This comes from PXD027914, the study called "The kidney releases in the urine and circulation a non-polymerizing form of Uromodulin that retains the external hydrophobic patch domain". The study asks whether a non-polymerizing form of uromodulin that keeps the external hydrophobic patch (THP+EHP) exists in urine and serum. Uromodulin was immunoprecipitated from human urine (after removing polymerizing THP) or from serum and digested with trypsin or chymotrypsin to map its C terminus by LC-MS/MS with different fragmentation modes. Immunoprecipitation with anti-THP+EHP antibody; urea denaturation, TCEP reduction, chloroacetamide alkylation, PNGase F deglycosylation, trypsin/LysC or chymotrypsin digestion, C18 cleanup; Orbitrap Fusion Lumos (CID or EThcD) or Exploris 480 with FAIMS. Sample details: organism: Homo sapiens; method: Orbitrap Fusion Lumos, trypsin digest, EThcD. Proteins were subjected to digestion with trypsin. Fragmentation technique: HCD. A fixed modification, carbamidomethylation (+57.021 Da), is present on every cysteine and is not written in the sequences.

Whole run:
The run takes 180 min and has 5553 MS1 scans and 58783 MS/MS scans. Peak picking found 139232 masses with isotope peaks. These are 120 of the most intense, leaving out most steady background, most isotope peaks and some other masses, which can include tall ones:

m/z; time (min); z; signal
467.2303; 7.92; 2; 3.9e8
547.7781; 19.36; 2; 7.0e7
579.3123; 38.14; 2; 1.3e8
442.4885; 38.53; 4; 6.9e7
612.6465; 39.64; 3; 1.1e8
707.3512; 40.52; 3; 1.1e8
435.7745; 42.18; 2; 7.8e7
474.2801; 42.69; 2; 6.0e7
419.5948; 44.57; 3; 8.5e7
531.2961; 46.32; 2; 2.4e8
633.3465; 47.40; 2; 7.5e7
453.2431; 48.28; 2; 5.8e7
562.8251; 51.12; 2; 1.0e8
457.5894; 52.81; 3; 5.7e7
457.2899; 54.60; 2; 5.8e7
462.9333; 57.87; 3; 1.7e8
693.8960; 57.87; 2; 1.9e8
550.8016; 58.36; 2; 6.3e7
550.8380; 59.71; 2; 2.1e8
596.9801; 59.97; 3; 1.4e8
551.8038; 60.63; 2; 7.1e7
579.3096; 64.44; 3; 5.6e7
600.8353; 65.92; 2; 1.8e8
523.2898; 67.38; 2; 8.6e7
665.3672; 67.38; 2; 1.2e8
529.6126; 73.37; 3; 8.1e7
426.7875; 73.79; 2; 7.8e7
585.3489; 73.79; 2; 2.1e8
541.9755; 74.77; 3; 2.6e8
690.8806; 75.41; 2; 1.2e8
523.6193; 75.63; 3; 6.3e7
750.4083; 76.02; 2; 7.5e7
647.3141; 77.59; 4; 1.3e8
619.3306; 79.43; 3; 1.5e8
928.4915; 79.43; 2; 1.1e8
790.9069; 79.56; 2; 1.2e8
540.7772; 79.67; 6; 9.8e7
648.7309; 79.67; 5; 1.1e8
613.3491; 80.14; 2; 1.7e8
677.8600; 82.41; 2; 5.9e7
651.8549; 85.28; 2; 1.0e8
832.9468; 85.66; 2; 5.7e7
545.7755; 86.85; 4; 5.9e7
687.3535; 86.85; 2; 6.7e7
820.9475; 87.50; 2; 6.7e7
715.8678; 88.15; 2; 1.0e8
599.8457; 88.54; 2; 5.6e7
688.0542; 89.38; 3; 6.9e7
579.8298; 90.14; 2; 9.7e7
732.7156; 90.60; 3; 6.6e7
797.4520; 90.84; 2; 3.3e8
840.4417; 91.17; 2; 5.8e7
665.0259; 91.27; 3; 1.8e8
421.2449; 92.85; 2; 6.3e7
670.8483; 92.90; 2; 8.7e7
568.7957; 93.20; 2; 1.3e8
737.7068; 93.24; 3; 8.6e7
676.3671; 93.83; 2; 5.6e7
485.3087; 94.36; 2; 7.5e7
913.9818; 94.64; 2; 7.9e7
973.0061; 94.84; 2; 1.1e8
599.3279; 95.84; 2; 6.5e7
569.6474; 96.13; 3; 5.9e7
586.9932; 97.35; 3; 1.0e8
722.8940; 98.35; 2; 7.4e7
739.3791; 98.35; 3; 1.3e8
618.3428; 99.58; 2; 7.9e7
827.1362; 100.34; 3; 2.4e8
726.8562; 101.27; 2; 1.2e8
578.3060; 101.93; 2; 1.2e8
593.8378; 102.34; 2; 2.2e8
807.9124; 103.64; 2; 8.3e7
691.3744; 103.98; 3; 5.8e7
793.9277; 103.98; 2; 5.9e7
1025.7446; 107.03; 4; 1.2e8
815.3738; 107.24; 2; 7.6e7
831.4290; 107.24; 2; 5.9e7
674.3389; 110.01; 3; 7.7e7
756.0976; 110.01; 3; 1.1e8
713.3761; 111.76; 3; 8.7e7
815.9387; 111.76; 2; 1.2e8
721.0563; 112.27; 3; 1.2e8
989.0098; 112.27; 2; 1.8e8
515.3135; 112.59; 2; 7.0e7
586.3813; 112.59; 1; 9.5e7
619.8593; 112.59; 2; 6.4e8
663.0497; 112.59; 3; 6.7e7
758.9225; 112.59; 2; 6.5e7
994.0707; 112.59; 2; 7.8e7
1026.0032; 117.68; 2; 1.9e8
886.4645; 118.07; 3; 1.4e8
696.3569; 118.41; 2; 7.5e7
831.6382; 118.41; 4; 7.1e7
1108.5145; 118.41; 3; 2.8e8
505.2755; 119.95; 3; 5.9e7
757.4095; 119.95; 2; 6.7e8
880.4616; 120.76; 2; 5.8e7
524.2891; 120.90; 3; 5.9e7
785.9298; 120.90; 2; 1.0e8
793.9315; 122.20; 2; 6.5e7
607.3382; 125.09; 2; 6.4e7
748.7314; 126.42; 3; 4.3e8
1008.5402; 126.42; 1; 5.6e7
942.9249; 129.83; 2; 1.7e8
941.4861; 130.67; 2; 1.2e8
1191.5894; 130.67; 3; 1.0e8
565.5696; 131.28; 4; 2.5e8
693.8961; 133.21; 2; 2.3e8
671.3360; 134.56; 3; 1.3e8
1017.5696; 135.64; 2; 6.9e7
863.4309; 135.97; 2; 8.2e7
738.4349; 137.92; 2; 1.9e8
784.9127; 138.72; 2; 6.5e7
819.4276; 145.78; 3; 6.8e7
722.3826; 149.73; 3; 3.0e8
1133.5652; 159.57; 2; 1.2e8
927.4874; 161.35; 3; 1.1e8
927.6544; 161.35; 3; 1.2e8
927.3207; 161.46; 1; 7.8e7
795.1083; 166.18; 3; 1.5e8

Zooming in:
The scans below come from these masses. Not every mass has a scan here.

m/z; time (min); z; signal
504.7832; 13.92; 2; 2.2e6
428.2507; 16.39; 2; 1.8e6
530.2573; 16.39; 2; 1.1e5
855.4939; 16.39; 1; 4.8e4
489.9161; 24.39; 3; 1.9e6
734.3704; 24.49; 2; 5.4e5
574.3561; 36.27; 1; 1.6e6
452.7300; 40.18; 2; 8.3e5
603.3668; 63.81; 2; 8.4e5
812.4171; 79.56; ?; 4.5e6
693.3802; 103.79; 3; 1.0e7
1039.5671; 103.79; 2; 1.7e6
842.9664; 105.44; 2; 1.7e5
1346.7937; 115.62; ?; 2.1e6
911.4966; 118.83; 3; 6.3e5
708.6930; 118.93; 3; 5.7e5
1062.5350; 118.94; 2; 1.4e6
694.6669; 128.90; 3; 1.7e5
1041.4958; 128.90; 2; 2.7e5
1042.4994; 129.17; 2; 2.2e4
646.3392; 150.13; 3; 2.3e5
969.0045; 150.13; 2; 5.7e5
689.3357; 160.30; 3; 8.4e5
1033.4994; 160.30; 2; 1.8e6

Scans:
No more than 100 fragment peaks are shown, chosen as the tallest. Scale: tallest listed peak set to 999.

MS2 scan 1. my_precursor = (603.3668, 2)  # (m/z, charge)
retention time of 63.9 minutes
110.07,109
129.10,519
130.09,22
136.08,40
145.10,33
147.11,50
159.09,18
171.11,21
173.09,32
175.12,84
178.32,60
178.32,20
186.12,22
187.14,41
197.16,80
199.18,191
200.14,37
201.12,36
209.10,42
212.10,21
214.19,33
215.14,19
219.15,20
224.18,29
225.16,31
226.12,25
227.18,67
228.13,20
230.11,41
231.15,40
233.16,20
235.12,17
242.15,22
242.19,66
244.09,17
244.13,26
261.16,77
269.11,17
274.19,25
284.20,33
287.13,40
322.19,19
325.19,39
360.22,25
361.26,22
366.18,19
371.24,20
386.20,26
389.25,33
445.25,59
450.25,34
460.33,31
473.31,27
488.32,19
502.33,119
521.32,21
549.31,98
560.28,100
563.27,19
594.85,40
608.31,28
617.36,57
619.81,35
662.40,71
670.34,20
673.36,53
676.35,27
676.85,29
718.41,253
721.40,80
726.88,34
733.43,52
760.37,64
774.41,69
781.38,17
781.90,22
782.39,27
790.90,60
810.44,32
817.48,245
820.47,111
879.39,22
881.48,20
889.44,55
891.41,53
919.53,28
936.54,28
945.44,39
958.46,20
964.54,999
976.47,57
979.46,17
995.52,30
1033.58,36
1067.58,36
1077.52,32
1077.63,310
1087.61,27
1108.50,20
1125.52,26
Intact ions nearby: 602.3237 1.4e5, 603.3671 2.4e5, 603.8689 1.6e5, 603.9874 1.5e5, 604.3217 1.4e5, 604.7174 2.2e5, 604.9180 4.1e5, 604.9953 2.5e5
What each peak is:
175.12  y1 +R
502.33  y4 +TIL
617.36  y5 +D
718.41  y6 +T
817.48  y7 +V
964.54  y8 +F
1077.63  y9 +I
242.19  b2 +KI
389.25  b3 +F
488.32  b4 +V
224.18  b2-H2O
225.16  b2-NH3
371.24  b3-H2O
214.19  a2
361.26  a3
460.33  a4
594.85  p-NH3++
Proposed sequence: KIFVTDTILR
Confidence: almost certain

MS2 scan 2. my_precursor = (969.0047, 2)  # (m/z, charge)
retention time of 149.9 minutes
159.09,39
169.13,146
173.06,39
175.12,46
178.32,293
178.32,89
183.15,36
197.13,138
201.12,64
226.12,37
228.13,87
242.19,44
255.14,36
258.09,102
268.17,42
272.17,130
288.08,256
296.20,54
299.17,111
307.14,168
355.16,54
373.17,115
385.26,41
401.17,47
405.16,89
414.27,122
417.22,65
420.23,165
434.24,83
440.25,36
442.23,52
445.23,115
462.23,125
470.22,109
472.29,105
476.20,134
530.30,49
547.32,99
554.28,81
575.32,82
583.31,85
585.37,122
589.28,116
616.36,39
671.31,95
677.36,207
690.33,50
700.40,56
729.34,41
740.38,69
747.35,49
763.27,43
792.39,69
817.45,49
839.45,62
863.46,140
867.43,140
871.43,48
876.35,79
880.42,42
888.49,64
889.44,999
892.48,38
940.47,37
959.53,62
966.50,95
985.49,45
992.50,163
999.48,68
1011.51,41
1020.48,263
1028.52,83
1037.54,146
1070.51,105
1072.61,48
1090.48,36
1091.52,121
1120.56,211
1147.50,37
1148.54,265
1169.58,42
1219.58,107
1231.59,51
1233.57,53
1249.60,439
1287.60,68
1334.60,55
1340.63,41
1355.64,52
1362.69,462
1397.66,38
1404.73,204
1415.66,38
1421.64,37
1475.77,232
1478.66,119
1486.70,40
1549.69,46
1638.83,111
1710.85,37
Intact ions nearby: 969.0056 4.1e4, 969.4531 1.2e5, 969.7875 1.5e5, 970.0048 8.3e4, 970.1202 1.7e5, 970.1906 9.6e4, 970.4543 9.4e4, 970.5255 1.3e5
What each peak is:
175.12  y1 +R
272.17  y2 +P
385.26  y3 +L
472.29  y4 +S
585.37  y5 +I
700.40  y6 +D
863.46  y7 +Y
992.50  y8 +E
1120.56  y9 +Q
1249.60  y10 +E
1362.69  y11 +L
1475.77  y12 +L
1638.83  y13 +Y
228.13  b3 +GGI
299.17  b4 +A
462.23  b5 +Y
575.32  b6 +L
255.14  y2-NH3
1231.59  y10-H2O
434.24  a5
547.32  a6
Proposed sequence: GGIAYLLEQEYDISLPR
Confidence: almost certain
Probable co-eluting peptide: GDDIPCFALTGPLAGSDAGAMPDTGVICK, charge 3, m/z 969.45; its peaks: b2 173.06, b3 288.08, y2 307.14, b4 401.17, y3 420.23, y6 677.36, y7 792.39, b8 876.35, y8 889.44, y9 1020.48, b10 1090.48, y10 1091.52, b11 1147.50, y11 1148.54, y12 1219.58, y13 1334.60, y14 1421.64, y15 1478.66, y16 1549.69

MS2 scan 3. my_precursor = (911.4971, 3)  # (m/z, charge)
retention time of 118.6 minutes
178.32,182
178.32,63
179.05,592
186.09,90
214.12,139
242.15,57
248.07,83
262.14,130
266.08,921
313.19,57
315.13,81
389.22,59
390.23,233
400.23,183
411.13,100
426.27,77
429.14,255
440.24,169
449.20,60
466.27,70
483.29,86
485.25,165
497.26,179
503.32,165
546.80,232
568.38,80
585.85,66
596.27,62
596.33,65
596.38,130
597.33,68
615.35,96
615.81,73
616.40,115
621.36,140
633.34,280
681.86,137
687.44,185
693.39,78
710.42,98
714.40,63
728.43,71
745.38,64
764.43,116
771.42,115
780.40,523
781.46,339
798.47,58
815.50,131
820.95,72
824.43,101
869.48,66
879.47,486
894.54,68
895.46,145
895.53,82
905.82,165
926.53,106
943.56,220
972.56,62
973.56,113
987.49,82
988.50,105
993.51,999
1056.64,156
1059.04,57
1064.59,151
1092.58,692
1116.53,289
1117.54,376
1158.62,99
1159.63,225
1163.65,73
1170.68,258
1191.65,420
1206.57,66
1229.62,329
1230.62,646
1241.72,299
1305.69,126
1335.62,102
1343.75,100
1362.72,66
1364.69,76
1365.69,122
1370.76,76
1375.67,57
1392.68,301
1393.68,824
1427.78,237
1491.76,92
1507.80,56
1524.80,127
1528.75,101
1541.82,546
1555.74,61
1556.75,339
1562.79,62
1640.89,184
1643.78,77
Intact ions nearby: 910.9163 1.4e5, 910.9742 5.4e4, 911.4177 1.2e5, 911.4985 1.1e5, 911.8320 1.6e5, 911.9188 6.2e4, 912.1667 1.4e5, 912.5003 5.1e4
What each peak is:
262.14  y2 +DK
390.23  y3 +K
503.32  y4 +I
616.40  y5 +L
687.44  y6 +A
815.50  y7 +Q
943.56  y8 +Q
1056.64  y9 +L
1170.68  y10 +N
585.85  y10++
1241.72  y11 +A
621.36  y11++
1370.76  y12 +E
1427.78  y13 +G
714.40  y13++
1541.82  y14 +N
771.42  y14++
1640.89  y15 +V
820.95  y15++
633.34  b5
780.40  b6 +F
879.47  b7 +V
440.24  b7++
993.51  b8 +N
497.26  b8++
1092.58  b9 +V
546.80  b9++
1191.65  b10 +V
596.33  b10++
1305.69  b11 +N
1362.72  b12 +G
681.86  b12++
1491.76  b13 +E
1562.79  b14 +A
895.46  b16++ +NL
1059.04  b19++ +QQA
798.47  y7-NH3
926.53  y8-NH3
1524.80  y14-NH3
1064.59  a9
1163.65  a10
905.82  p-NH3+++
186.09  int. AN
214.12  int. VN
242.15  int. LQ
313.19  int. VNV
315.13  int. EAN
426.27  int. QALI
Proposed sequence: RVVYDFVNVVNGEANLQQALIKDK
Confidence: almost certain
Probable co-eluting peptide: TFVHPLEYELYYSC, charge 2, m/z 910.92; its peaks: y1 179.05, y2 266.08, y3 429.14, b4 485.25, b7 824.43, b8 987.49, b9 1116.53, b10 1229.62, b11 1392.68, b12 1555.74

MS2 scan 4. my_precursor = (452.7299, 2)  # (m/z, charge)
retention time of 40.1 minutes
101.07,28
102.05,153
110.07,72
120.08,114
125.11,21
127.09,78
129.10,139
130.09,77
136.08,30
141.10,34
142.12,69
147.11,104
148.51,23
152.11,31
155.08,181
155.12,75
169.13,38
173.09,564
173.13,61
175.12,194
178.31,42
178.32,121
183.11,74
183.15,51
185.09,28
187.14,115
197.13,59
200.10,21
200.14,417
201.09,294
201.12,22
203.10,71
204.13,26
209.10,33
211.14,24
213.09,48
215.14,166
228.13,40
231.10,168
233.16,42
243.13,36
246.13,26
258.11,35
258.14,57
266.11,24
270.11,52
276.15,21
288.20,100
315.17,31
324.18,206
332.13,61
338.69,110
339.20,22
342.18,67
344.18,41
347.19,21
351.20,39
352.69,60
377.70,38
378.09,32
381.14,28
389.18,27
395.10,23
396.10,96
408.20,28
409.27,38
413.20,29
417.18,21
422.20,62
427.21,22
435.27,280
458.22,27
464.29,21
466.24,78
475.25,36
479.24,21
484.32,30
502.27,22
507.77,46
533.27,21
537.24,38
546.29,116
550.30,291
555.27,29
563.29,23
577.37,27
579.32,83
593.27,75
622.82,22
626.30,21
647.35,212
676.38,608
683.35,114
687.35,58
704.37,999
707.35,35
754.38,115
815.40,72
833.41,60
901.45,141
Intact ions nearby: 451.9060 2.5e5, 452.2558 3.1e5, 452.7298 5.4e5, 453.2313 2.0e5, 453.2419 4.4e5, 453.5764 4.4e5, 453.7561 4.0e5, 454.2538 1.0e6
What each peak is:
175.12  y1 +R
288.20  y2 +I
435.27  y3 +F
550.30  y4 +D
647.35  y5 +P
324.18  y5++
704.37  y6 +G
352.69  y6++
833.41  y7 +E
201.09  b2 +AE
258.11  b3 +G
533.27  y4-NH3
315.17  y5-H2O++
687.35  y6-NH3
815.40  y7-H2O
173.09  a2
127.09  int. GP-CO
155.08  int. GP
185.09  int. PD-CO
213.09  int. PD
270.11  int. GPD
417.18  int. GPDF
102.05  immonium E
120.08  immonium F
Proposed sequence: AEGPDFIR
Confidence: almost certain
Probable co-eluting peptide: LTEIFAHAQAEK, charge 3, m/z 453.24; its peaks: y1 147.11, b2 215.14, y2 276.15, b3 344.18, y3 347.19, y4 475.25, y5 546.29, y6 683.35, y7 754.38, y8 901.45

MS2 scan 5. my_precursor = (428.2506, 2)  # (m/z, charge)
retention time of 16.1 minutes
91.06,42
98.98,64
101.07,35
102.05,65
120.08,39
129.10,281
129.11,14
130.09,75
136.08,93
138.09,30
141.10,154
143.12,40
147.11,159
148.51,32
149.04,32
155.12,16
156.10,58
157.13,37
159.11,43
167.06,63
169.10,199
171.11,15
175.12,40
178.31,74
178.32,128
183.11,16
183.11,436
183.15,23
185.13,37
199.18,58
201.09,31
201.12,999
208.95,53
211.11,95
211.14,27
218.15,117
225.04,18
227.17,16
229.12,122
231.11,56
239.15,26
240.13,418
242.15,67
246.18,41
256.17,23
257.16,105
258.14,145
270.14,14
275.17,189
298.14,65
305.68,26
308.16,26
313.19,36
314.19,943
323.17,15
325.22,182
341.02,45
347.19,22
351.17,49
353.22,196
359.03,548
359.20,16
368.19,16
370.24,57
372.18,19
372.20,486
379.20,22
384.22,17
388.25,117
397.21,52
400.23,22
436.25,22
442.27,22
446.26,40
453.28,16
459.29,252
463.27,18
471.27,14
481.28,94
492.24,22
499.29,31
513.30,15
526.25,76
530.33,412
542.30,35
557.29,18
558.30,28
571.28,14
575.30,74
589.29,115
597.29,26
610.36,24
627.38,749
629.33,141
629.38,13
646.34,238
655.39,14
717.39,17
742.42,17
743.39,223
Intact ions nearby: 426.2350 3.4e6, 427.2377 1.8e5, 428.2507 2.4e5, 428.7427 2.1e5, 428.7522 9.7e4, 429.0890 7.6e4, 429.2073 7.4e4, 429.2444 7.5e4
What each peak is:
147.11  y1 +K
275.17  y2 +Q
388.25  y3 +I
459.29  y4 +A
530.33  y5 +A
627.38  y6 +P
314.19  y6++
229.12  b2 +EV
397.21  b4 +PA
129.10  y1-H2O
130.09  y1-NH3
257.16  y2-H2O
258.14  y2-NH3
370.24  y3-H2O
442.27  y4-NH3
513.30  y5-NH3
610.36  y6-NH3
305.68  y6-NH3++
211.11  b2-H2O
308.16  b3-H2O
379.20  b4-H2O
102.05  a1
201.12  a2
141.10  int. PA-CO
157.13  int. AI-CO
169.10  int. PA
185.13  int. AI
240.13  int. PAA
242.15  int. IQ
256.17  int. AAI
313.19  int. AIQ
353.22  int. PAAI
384.22  int. AAIQ
481.28  int. PAAIQ
101.07  immonium Q
Proposed sequence: EVPAAIQK
Confidence: highly likely

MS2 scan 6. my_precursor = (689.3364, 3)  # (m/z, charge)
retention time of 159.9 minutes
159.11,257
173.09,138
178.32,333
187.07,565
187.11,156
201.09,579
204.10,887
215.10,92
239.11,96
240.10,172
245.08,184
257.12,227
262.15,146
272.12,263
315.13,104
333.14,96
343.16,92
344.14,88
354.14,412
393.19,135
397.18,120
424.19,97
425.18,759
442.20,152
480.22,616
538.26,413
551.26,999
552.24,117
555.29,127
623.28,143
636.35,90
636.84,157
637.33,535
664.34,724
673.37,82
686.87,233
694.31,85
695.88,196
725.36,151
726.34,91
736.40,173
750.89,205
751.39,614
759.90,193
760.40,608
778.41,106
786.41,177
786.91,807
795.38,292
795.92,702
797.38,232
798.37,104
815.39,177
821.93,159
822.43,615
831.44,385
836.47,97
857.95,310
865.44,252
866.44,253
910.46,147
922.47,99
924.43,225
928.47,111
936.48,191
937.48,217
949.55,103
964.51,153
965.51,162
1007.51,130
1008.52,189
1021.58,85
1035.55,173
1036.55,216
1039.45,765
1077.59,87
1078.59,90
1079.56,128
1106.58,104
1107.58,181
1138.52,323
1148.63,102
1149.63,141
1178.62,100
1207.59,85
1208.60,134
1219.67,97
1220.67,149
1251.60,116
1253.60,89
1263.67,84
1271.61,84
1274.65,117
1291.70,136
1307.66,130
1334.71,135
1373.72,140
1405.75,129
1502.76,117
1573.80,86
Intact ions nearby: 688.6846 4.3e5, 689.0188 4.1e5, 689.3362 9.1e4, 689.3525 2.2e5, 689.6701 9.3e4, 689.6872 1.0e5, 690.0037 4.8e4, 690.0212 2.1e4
What each peak is:
262.15  y2 +SR
393.19  y3 +M
480.22  y4 +S
551.26  y5 +A
664.34  y6 +L
795.38  y7 +M
924.43  y8 +E
1039.45  y9 +D
1138.52  y10 +V
1251.60  y11 +L
187.11  b2 +SV
815.39  b9
928.47  b10 +L
1271.61  b13 +VDE
726.34  b8-H2O
797.38  b9-H2O
910.46  b10-H2O
1253.60  b13-H2O
159.11  a2
272.12  int. GVD
343.16  int. GVDA
344.14  int. VDE
Proposed sequence: SVNTGVDAALVDEMLASMSR
Confidence: almost certain

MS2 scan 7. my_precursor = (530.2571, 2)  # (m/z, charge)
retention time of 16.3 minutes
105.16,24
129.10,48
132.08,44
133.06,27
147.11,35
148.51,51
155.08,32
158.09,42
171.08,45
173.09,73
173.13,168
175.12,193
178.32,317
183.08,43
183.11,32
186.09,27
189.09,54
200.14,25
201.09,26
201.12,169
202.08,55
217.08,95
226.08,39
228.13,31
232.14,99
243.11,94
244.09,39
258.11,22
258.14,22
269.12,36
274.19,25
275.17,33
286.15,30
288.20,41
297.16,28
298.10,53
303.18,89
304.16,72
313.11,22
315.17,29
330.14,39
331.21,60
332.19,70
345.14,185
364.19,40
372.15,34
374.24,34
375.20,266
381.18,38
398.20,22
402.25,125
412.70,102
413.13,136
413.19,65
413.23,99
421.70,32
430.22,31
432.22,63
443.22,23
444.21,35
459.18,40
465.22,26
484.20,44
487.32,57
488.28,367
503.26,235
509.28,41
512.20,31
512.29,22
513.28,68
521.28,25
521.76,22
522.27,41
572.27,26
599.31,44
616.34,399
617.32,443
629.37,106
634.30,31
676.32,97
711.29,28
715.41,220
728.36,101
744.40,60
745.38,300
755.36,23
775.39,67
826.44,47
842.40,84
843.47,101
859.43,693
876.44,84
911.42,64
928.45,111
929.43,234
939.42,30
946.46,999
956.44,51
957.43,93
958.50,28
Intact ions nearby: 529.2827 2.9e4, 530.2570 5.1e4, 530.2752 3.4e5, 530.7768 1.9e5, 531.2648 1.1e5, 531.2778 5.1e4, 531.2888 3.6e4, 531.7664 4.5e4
What each peak is:
175.12  y1 +R
232.14  y2 +G
331.21  y3 +V
402.25  y4 +A
629.37  y6 +VQ
744.40  y7 +D
859.43  y8 +D
430.22  y8++
201.09  b2 +EA
158.09  y1-NH3
513.28  y5-NH3
364.19  y7-NH3++
842.40  y8-NH3
421.70  y8-NH3++
183.08  b2-H2O
298.10  b3-H2O
413.13  b4-H2O
512.20  b5-H2O
711.29  b7-H2O
173.09  a2
228.13  int. AVG
Proposed sequence: EADDVQAVGR
Confidence: almost certain

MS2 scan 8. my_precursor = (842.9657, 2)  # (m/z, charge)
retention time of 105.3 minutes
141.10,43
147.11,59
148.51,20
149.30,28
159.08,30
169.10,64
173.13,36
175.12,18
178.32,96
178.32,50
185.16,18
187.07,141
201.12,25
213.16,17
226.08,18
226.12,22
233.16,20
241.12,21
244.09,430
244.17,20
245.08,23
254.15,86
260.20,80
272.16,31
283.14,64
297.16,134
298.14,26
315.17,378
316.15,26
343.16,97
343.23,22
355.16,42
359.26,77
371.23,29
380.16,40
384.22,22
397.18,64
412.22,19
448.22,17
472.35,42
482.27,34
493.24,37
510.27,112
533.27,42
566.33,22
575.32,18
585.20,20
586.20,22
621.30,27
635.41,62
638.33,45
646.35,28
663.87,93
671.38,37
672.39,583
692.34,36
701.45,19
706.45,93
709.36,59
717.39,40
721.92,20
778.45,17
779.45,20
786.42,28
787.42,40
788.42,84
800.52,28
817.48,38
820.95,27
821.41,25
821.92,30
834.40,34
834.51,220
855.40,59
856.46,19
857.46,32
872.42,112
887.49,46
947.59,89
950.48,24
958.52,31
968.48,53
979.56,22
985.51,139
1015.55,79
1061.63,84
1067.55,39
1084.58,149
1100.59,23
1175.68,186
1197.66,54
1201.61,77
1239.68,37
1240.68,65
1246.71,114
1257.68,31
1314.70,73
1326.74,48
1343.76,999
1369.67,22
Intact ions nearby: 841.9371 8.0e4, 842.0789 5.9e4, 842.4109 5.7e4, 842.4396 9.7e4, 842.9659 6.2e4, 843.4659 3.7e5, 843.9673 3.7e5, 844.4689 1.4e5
What each peak is:
147.11  y1 +K
533.27  y5
646.35  y6 +L
717.39  y7 +A
788.42  y8 +A
887.49  y9 +V
958.52  y10 +A
1015.55  y11 +G
1201.61  y13 +DA
1314.70  y14 +L
159.08  b2 +GT
272.16  b3 +L
371.23  b4 +V
254.15  b3-H2O
244.17  a3
343.23  a4
Proposed sequence: GTLVLDAGAVAALSQGNK
Confidence: highly likely
Probable co-eluting peptide: GEGVPANNIQAYIVLK, charge 2, m/z 843.47; its peaks: b2 187.07, b3 244.09, y2 260.20, b4 343.16, y3 359.26, y4 472.35, y5 635.41, y6 706.45, y7 834.51, y8 947.59, y9 1061.63, y10 1175.68, y11 1246.71, y12 1343.76

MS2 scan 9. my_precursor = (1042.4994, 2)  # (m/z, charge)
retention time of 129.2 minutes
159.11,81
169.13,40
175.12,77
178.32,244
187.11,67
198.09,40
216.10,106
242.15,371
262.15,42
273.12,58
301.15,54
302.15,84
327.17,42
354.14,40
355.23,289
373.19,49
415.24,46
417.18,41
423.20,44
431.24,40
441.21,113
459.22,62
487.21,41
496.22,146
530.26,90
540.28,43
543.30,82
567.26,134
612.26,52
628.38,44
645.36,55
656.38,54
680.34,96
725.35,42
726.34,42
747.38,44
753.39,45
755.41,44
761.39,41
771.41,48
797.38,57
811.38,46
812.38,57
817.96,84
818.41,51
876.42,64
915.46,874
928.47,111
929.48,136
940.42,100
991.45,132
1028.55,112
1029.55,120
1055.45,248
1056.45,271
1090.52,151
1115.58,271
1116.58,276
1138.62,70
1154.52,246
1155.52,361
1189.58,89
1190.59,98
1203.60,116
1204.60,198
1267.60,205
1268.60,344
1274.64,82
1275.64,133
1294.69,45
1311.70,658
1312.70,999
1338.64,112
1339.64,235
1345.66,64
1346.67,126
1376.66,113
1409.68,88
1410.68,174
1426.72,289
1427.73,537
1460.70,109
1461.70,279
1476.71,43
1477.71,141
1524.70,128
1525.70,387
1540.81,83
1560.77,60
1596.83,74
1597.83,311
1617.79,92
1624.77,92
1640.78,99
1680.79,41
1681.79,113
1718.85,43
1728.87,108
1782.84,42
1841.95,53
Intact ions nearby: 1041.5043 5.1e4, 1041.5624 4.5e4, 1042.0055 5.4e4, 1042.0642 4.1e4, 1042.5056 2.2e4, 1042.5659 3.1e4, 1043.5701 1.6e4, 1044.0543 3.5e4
What each peak is:
175.12  y1 +R
262.15  y2 +S
496.22  y4 +SM(+15.99)
567.26  y5 +A
680.34  y6 +L
811.38  y7 +M
940.42  y8 +E
1055.45  y9 +D
1154.52  y10 +V
1267.60  y11 +L
1338.64  y12 +A
1409.68  y13 +A
1524.70  y14 +D
812.38  y15++ +V
1680.79  y16 +G
187.11  b2 +SV
301.15  b3 +N
459.22  b5 +TG
928.47  b10
747.38  y7-CH4SO
876.42  y8-CH4SO
991.45  y9-CH4SO
1090.52  y10-CH4SO
1203.60  y11-CH4SO
1274.64  y12-CH4SO
1460.70  y14-CH4SO
441.21  b5-H2O
540.28  b6-H2O
726.34  b8-H2O
797.38  b9-H2O
159.11  a2
929.48  b10 isotope
1056.45  y9 isotope
1155.52  y10 isotope
1204.60  y11-CH4SO isotope
1268.60  y11 isotope
1275.64  y12-CH4SO isotope
1339.64  y12 isotope
1410.68  y13 isotope
1461.70  y14-CH4SO isotope
1525.70  y14 isotope
1681.79  y16 isotope
Proposed sequence: SVNTGVDAALVDEMLASM(+15.99)SR picked at isotope +2
Confidence: almost certain

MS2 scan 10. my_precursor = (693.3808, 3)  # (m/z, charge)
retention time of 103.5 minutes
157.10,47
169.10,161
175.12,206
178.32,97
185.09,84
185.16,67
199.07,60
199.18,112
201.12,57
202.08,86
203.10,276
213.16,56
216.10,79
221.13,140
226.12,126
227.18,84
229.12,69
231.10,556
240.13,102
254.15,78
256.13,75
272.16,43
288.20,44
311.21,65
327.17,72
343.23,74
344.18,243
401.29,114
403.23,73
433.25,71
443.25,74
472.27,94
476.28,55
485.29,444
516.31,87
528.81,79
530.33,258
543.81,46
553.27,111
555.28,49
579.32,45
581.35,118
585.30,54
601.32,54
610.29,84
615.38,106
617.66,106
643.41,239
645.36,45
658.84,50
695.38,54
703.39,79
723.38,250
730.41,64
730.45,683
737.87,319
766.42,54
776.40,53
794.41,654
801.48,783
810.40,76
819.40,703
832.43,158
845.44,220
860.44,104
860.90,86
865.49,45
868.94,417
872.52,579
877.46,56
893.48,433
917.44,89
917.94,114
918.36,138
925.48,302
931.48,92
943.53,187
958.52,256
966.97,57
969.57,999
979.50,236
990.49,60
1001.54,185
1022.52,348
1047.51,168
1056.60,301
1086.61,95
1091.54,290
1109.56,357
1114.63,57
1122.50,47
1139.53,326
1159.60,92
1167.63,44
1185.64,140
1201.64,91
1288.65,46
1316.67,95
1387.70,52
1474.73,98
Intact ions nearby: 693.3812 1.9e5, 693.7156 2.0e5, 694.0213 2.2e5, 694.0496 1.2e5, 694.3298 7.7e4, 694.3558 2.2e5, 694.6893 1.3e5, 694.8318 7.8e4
What each peak is:
175.12  y1 +R
288.20  y2 +I
401.29  y3 +L
530.33  y4 +E
643.41  y5 +L
730.45  y6 +S
801.48  y7 +A
872.52  y8 +A
969.57  y9 +P
485.29  y9++
1056.60  y10 +S
528.81  y10++
1185.64  y11 +E
216.10  b2 +SQ
553.27  b5 +SLH
610.29  b6 +G
723.38  b7 +L
794.41  b8 +A
893.48  b9 +V
1022.52  b10 +E
1109.56  b11 +S
555.28  b11++
476.28  y9-H2O++
1167.63  y11-H2O
199.07  b2-NH3
776.40  b8-H2O
1091.54  b11-H2O
695.38  a7
766.42  a8
865.49  a9
157.10  int. SP-CO
169.10  int. PA
185.09  int. SP
199.18  int. LI-CO
201.12  int. SL
227.18  int. LI
229.12  int. VE
240.13  int. PAA
254.15  int. ASL-H2O
256.13  int. SPA
272.16  int. ASL
327.17  int. SPAA
Proposed sequence: SQSLHGLAVESPAASLELIR
Confidence: almost certain
Probable co-eluting peptide: TEIVYSADDKLDDVILDR, charge 3, m/z 694.02; its peaks: b2 231.10, b3 344.18, y3 403.23, b4 443.25, y4 516.31, y5 615.38, y6 730.41, y7 845.44, y8 958.52, y9 1086.61, y10 1201.64, y11 1316.67, y12 1387.70, y13 1474.73

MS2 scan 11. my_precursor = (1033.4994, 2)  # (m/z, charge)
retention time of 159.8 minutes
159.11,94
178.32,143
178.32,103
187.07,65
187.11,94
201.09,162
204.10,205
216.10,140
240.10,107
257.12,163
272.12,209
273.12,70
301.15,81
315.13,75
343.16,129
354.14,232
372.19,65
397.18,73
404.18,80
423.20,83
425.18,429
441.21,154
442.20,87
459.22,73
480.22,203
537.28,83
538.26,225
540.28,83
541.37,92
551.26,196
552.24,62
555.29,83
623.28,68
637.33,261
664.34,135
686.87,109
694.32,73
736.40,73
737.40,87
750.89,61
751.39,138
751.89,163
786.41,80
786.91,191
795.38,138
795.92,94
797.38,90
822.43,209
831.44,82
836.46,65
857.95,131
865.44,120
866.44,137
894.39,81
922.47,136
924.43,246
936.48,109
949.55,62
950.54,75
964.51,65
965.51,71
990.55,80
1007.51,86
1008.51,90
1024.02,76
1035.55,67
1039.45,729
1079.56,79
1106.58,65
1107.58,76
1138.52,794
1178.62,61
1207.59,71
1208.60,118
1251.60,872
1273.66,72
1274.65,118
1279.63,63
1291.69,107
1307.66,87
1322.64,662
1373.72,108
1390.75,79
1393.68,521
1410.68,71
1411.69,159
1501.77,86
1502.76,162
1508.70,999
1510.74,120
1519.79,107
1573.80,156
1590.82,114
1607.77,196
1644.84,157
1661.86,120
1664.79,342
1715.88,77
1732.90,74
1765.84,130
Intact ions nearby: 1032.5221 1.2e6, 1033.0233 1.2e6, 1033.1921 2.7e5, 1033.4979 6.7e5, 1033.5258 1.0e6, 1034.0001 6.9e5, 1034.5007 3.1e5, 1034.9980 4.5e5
Same neutral mass as scan 6, in a different charge state and at about the same time. Recurring here: that scan's y4, y5, y6, y7, y8, y9, y10 and y11.
What each peak is:
480.22  y4
551.26  y5 +A
664.34  y6 +L
795.38  y7 +M
924.43  y8 +E
1039.45  y9 +D
1138.52  y10 +V
1251.60  y11 +L
1322.64  y12 +A
1393.68  y13 +A
1508.70  y14 +D
1607.77  y15 +V
1664.79  y16 +G
1765.84  y17 +T
187.11  b2 +SV
301.15  b3 +N
459.22  b5 +TG
441.21  b5-H2O
540.28  b6-H2O
797.38  b9-H2O
159.11  a2
187.07  int. DA
216.10  int. NT
272.12  int. GVD
273.12  int. NTG
343.16  int. GVDA
372.19  int. VNTG
Proposed sequence: SVNTGVDAALVDEMLASMSR
Confidence: almost certain
Probable co-eluting peptide: QQNALVSLIAHDVEAAAEAN, charge 2, m/z 1032.52; its peaks: y2 204.10, b2 257.12, y4 404.18, b4 442.20, b5 555.29, y14 1410.68

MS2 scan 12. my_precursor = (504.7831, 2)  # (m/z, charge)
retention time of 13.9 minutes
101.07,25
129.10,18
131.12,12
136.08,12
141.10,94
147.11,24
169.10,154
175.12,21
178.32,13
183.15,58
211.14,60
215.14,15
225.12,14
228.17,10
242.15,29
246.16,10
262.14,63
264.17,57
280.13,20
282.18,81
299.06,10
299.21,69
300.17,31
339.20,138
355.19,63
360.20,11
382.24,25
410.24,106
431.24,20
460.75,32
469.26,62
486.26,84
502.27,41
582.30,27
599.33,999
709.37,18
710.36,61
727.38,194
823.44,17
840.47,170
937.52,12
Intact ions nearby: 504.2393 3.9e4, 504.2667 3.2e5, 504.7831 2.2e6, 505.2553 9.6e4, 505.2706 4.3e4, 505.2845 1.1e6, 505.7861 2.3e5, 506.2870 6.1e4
What each peak is:
175.12  y1 +R
246.16  y2 +A
360.20  y3 +N
431.24  y4 +A
502.27  y5 +A
599.33  y6 +P
300.17  y6++
727.38  y7 +Q
840.47  y8 +L
937.52  y9 +P
469.26  y9++
169.10  b2 +AP
282.18  b3 +L
410.24  b4 +Q
582.30  y6-NH3
710.36  y7-NH3
823.44  y8-NH3
460.75  y9-NH3++
264.17  b3-H2O
141.10  a2
382.24  a4
183.15  int. PL-CO
211.14  int. PL
242.15  int. LQ
339.20  int. PLQ
101.07  immonium Q
Proposed sequence: APLQPAANAR
Confidence: almost certain

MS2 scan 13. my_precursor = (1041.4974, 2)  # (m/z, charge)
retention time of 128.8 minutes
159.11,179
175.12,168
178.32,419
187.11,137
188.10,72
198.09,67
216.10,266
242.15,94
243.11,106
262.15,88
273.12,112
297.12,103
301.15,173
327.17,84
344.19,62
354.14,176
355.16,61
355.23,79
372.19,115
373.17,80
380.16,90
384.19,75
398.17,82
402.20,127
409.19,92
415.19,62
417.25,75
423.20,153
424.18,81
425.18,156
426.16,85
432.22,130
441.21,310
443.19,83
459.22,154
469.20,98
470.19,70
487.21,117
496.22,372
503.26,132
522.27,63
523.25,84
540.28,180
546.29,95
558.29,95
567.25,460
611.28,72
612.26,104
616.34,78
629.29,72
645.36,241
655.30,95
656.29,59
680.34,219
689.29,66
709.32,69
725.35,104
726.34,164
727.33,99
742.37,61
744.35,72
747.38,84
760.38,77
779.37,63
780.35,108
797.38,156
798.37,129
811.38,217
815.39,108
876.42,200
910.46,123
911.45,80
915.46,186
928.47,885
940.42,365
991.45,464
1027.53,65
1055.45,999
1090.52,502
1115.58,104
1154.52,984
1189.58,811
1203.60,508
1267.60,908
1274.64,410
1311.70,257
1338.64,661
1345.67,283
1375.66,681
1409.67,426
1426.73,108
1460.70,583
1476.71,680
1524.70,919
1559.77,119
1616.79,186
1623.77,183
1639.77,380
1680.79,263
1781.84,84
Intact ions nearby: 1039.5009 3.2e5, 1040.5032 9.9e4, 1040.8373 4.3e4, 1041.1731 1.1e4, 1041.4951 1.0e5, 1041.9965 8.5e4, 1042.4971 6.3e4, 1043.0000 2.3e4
Compared with scan 6, the neutral mass is about 15.99 Da heavier. Shared peaks include that scan's b2, b9, b10 and y2. Moved by the same mass: scan 6's y3 to 409.19, y4 to 496.22, y5 to 567.25, y6 to 680.34, y7 to 811.38.
What each peak is:
175.12  y1 +R
262.15  y2 +S
409.19  y3 +M(+15.99)
496.22  y4 +S
567.25  y5 +A
680.34  y6 +L
811.38  y7 +M
940.42  y8 +E
1055.45  y9 +D
1154.52  y10 +V
1267.60  y11 +L
1338.64  y12 +A
1409.67  y13 +A
1524.70  y14 +D
1623.77  y15 +V
1680.79  y16 +G
1781.84  y17 +T
187.11  b2 +SV
301.15  b3 +N
402.20  b4 +T
459.22  b5 +G
558.29  b6 +V
744.35  b8 +DA
815.39  b9 +A
928.47  b10 +L
1027.53  b11 +V
432.22  y4-CH4SO
503.26  y5-CH4SO
616.34  y6-CH4SO
747.38  y7-CH4SO
876.42  y8-CH4SO
991.45  y9-CH4SO
1090.52  y10-CH4SO
1203.60  y11-CH4SO
1274.64  y12-CH4SO
1345.67  y13-CH4SO
1460.70  y14-CH4SO
1559.77  y15-CH4SO
1616.79  y16-CH4SO
384.19  b4-H2O
441.21  b5-H2O
540.28  b6-H2O
655.30  b7-H2O
656.29  b7-NH3
726.34  b8-H2O
727.33  b8-NH3
797.38  b9-H2O
798.37  b9-NH3
910.46  b10-H2O
911.45  b10-NH3
159.11  a2
188.10  int. NT-CO
198.09  int. NT-H2O
216.10  int. NT
273.12  int. NTG
355.23  int. AALV
372.19  int. VNTG
373.17  int. TGVD
Proposed sequence: SVNTGVDAALVDEMLASM(+15.99)SR
Confidence: almost certain

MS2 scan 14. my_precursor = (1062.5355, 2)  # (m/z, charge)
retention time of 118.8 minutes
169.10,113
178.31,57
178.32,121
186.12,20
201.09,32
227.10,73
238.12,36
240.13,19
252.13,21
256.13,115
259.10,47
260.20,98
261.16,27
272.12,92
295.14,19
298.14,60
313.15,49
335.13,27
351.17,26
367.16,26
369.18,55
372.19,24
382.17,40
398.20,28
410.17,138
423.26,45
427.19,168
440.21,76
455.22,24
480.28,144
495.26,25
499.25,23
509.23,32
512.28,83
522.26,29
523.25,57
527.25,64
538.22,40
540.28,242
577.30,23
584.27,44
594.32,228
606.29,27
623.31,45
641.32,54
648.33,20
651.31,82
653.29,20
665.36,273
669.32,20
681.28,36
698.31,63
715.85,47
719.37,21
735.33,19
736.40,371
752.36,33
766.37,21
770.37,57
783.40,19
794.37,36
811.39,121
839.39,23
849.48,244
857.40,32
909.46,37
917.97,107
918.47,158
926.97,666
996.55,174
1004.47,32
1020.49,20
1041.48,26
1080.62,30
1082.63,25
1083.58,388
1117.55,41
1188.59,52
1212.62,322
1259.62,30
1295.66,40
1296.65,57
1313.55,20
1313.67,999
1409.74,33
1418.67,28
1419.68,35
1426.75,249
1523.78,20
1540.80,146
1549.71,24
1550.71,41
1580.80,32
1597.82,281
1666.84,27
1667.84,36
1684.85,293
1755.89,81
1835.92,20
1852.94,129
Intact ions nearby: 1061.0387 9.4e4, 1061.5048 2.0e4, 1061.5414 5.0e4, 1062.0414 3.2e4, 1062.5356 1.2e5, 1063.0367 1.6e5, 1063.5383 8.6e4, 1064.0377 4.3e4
What each peak is:
260.20  y2 +LK
423.26  y3 +Y
480.28  y4 +G
594.32  y5 +N
665.36  y6 +A
736.40  y7 +A
849.48  y8 +L
996.55  y9 +F
1083.58  y10 +S
1212.62  y11 +E
1313.67  y12 +T
1426.75  y13 +I
1540.80  y14 +N
1597.82  y15 +G
1684.85  y16 +S
1755.89  y17 +A
1852.94  y18 +P
926.97  y18++
272.12  b3 +AAE
369.18  b4 +P
440.21  b5 +A
527.25  b6 +S
584.27  b7 +G
698.31  b8 +N
811.39  b9 +I
1041.48  b11 +TE
577.30  y5-NH3
648.33  y6-NH3
719.37  y7-NH3
1295.66  y12-H2O
1296.65  y12-NH3
1409.74  y13-NH3
1523.78  y14-NH3
1580.80  y15-NH3
1666.84  y16-H2O
1667.84  y16-NH3
1835.92  y18-NH3
917.97  y18-H2O++
918.47  y18-NH3++
351.17  b4-H2O
509.23  b6-H2O
681.28  b8-NH3
794.37  b9-NH3
499.25  a6
783.40  a9
169.10  int. PA
201.09  int. AE
227.10  int. EP
238.12  int. PAS-H2O
256.13  int. PAS
259.10  int. SGN
261.16  int. FL
298.14  int. AEP
313.15  int. PASG
335.13  int. NGY
372.19  int. SGNI
427.19  int. PASGN
540.28  int. PASGNI
Proposed sequence: AAEPASGNITESFLAANGYLK
Confidence: almost certain

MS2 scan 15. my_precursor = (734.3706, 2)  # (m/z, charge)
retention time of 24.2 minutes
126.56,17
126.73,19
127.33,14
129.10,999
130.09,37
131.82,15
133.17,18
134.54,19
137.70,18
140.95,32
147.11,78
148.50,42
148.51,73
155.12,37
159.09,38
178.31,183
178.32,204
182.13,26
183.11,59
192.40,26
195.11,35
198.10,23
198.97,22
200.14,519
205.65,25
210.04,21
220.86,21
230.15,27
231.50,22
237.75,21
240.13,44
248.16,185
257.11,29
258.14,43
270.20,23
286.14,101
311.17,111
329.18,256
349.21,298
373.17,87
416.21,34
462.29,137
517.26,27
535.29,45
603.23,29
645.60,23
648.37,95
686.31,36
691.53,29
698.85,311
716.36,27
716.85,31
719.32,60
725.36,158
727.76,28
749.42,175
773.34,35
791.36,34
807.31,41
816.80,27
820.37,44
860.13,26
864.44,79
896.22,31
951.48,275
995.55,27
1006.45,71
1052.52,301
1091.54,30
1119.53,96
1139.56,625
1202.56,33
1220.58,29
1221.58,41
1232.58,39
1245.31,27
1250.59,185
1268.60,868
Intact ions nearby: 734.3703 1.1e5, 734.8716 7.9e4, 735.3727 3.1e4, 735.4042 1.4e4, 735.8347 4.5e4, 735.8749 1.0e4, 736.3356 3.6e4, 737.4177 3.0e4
What each peak is:
147.11  y1 +K
248.16  y2 +T
349.21  y3 +T
462.29  y4 +I
648.37  y5 +W
749.42  y6 +T
864.44  y7 +D
951.48  y8 +S
1052.52  y9 +T
1139.56  y10 +S
1268.60  y11 +E
698.85  y12++ +K
200.14  b2 +AK
329.18  b3 +E
416.21  b4 +S
517.26  b5 +T
719.32  b7 +SD
820.37  b8 +T
1006.45  b9 +W
1119.53  b10 +I
1220.58  b11 +T
129.10  y1-H2O
130.09  y1-NH3
230.15  y2-H2O
1250.59  y11-H2O
182.13  b2-H2O
183.11  b2-NH3
311.17  b3-H2O
1202.56  b11-H2O
1091.54  a10
725.36  p-H2O++
240.13  int. KE-H2O
258.14  int. KE
159.09  immonium W
1221.58  b11 isotope
Proposed sequence: AKESTSDTWITTK
Confidence: almost certain

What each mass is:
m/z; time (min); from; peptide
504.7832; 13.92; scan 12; APLQPAANAR
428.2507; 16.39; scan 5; EVPAAIQK
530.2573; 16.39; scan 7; EADDVQAVGR
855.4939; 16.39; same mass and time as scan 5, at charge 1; EVPAAIQK
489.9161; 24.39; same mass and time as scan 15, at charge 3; AKESTSDTWITTK
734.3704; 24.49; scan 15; AKESTSDTWITTK
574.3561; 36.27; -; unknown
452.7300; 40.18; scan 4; AEGPDFIR
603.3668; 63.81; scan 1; KIFVTDTILR
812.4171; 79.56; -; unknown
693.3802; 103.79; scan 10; SQSLHGLAVESPAASLELIR
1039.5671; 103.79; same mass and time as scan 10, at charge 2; SQSLHGLAVESPAASLELIR
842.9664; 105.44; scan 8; GTLVLDAGAVAALSQGNK
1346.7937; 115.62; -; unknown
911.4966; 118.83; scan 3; RVVYDFVNVVNGEANLQQALIKDK
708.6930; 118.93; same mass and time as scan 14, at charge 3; AAEPASGNITESFLAANGYLK
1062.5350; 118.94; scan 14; AAEPASGNITESFLAANGYLK
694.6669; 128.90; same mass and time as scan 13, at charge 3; SVNTGVDAALVDEMLASM(+15.99)SR
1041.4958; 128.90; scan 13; SVNTGVDAALVDEMLASM(+15.99)SR
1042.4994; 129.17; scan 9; SVNTGVDAALVDEMLASM(+15.99)SR picked at isotope +2
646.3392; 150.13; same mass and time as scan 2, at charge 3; GGIAYLLEQEYDISLPR
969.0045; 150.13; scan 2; GGIAYLLEQEYDISLPR
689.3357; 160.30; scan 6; SVNTGVDAALVDEMLASMSR
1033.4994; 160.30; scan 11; SVNTGVDAALVDEMLASMSR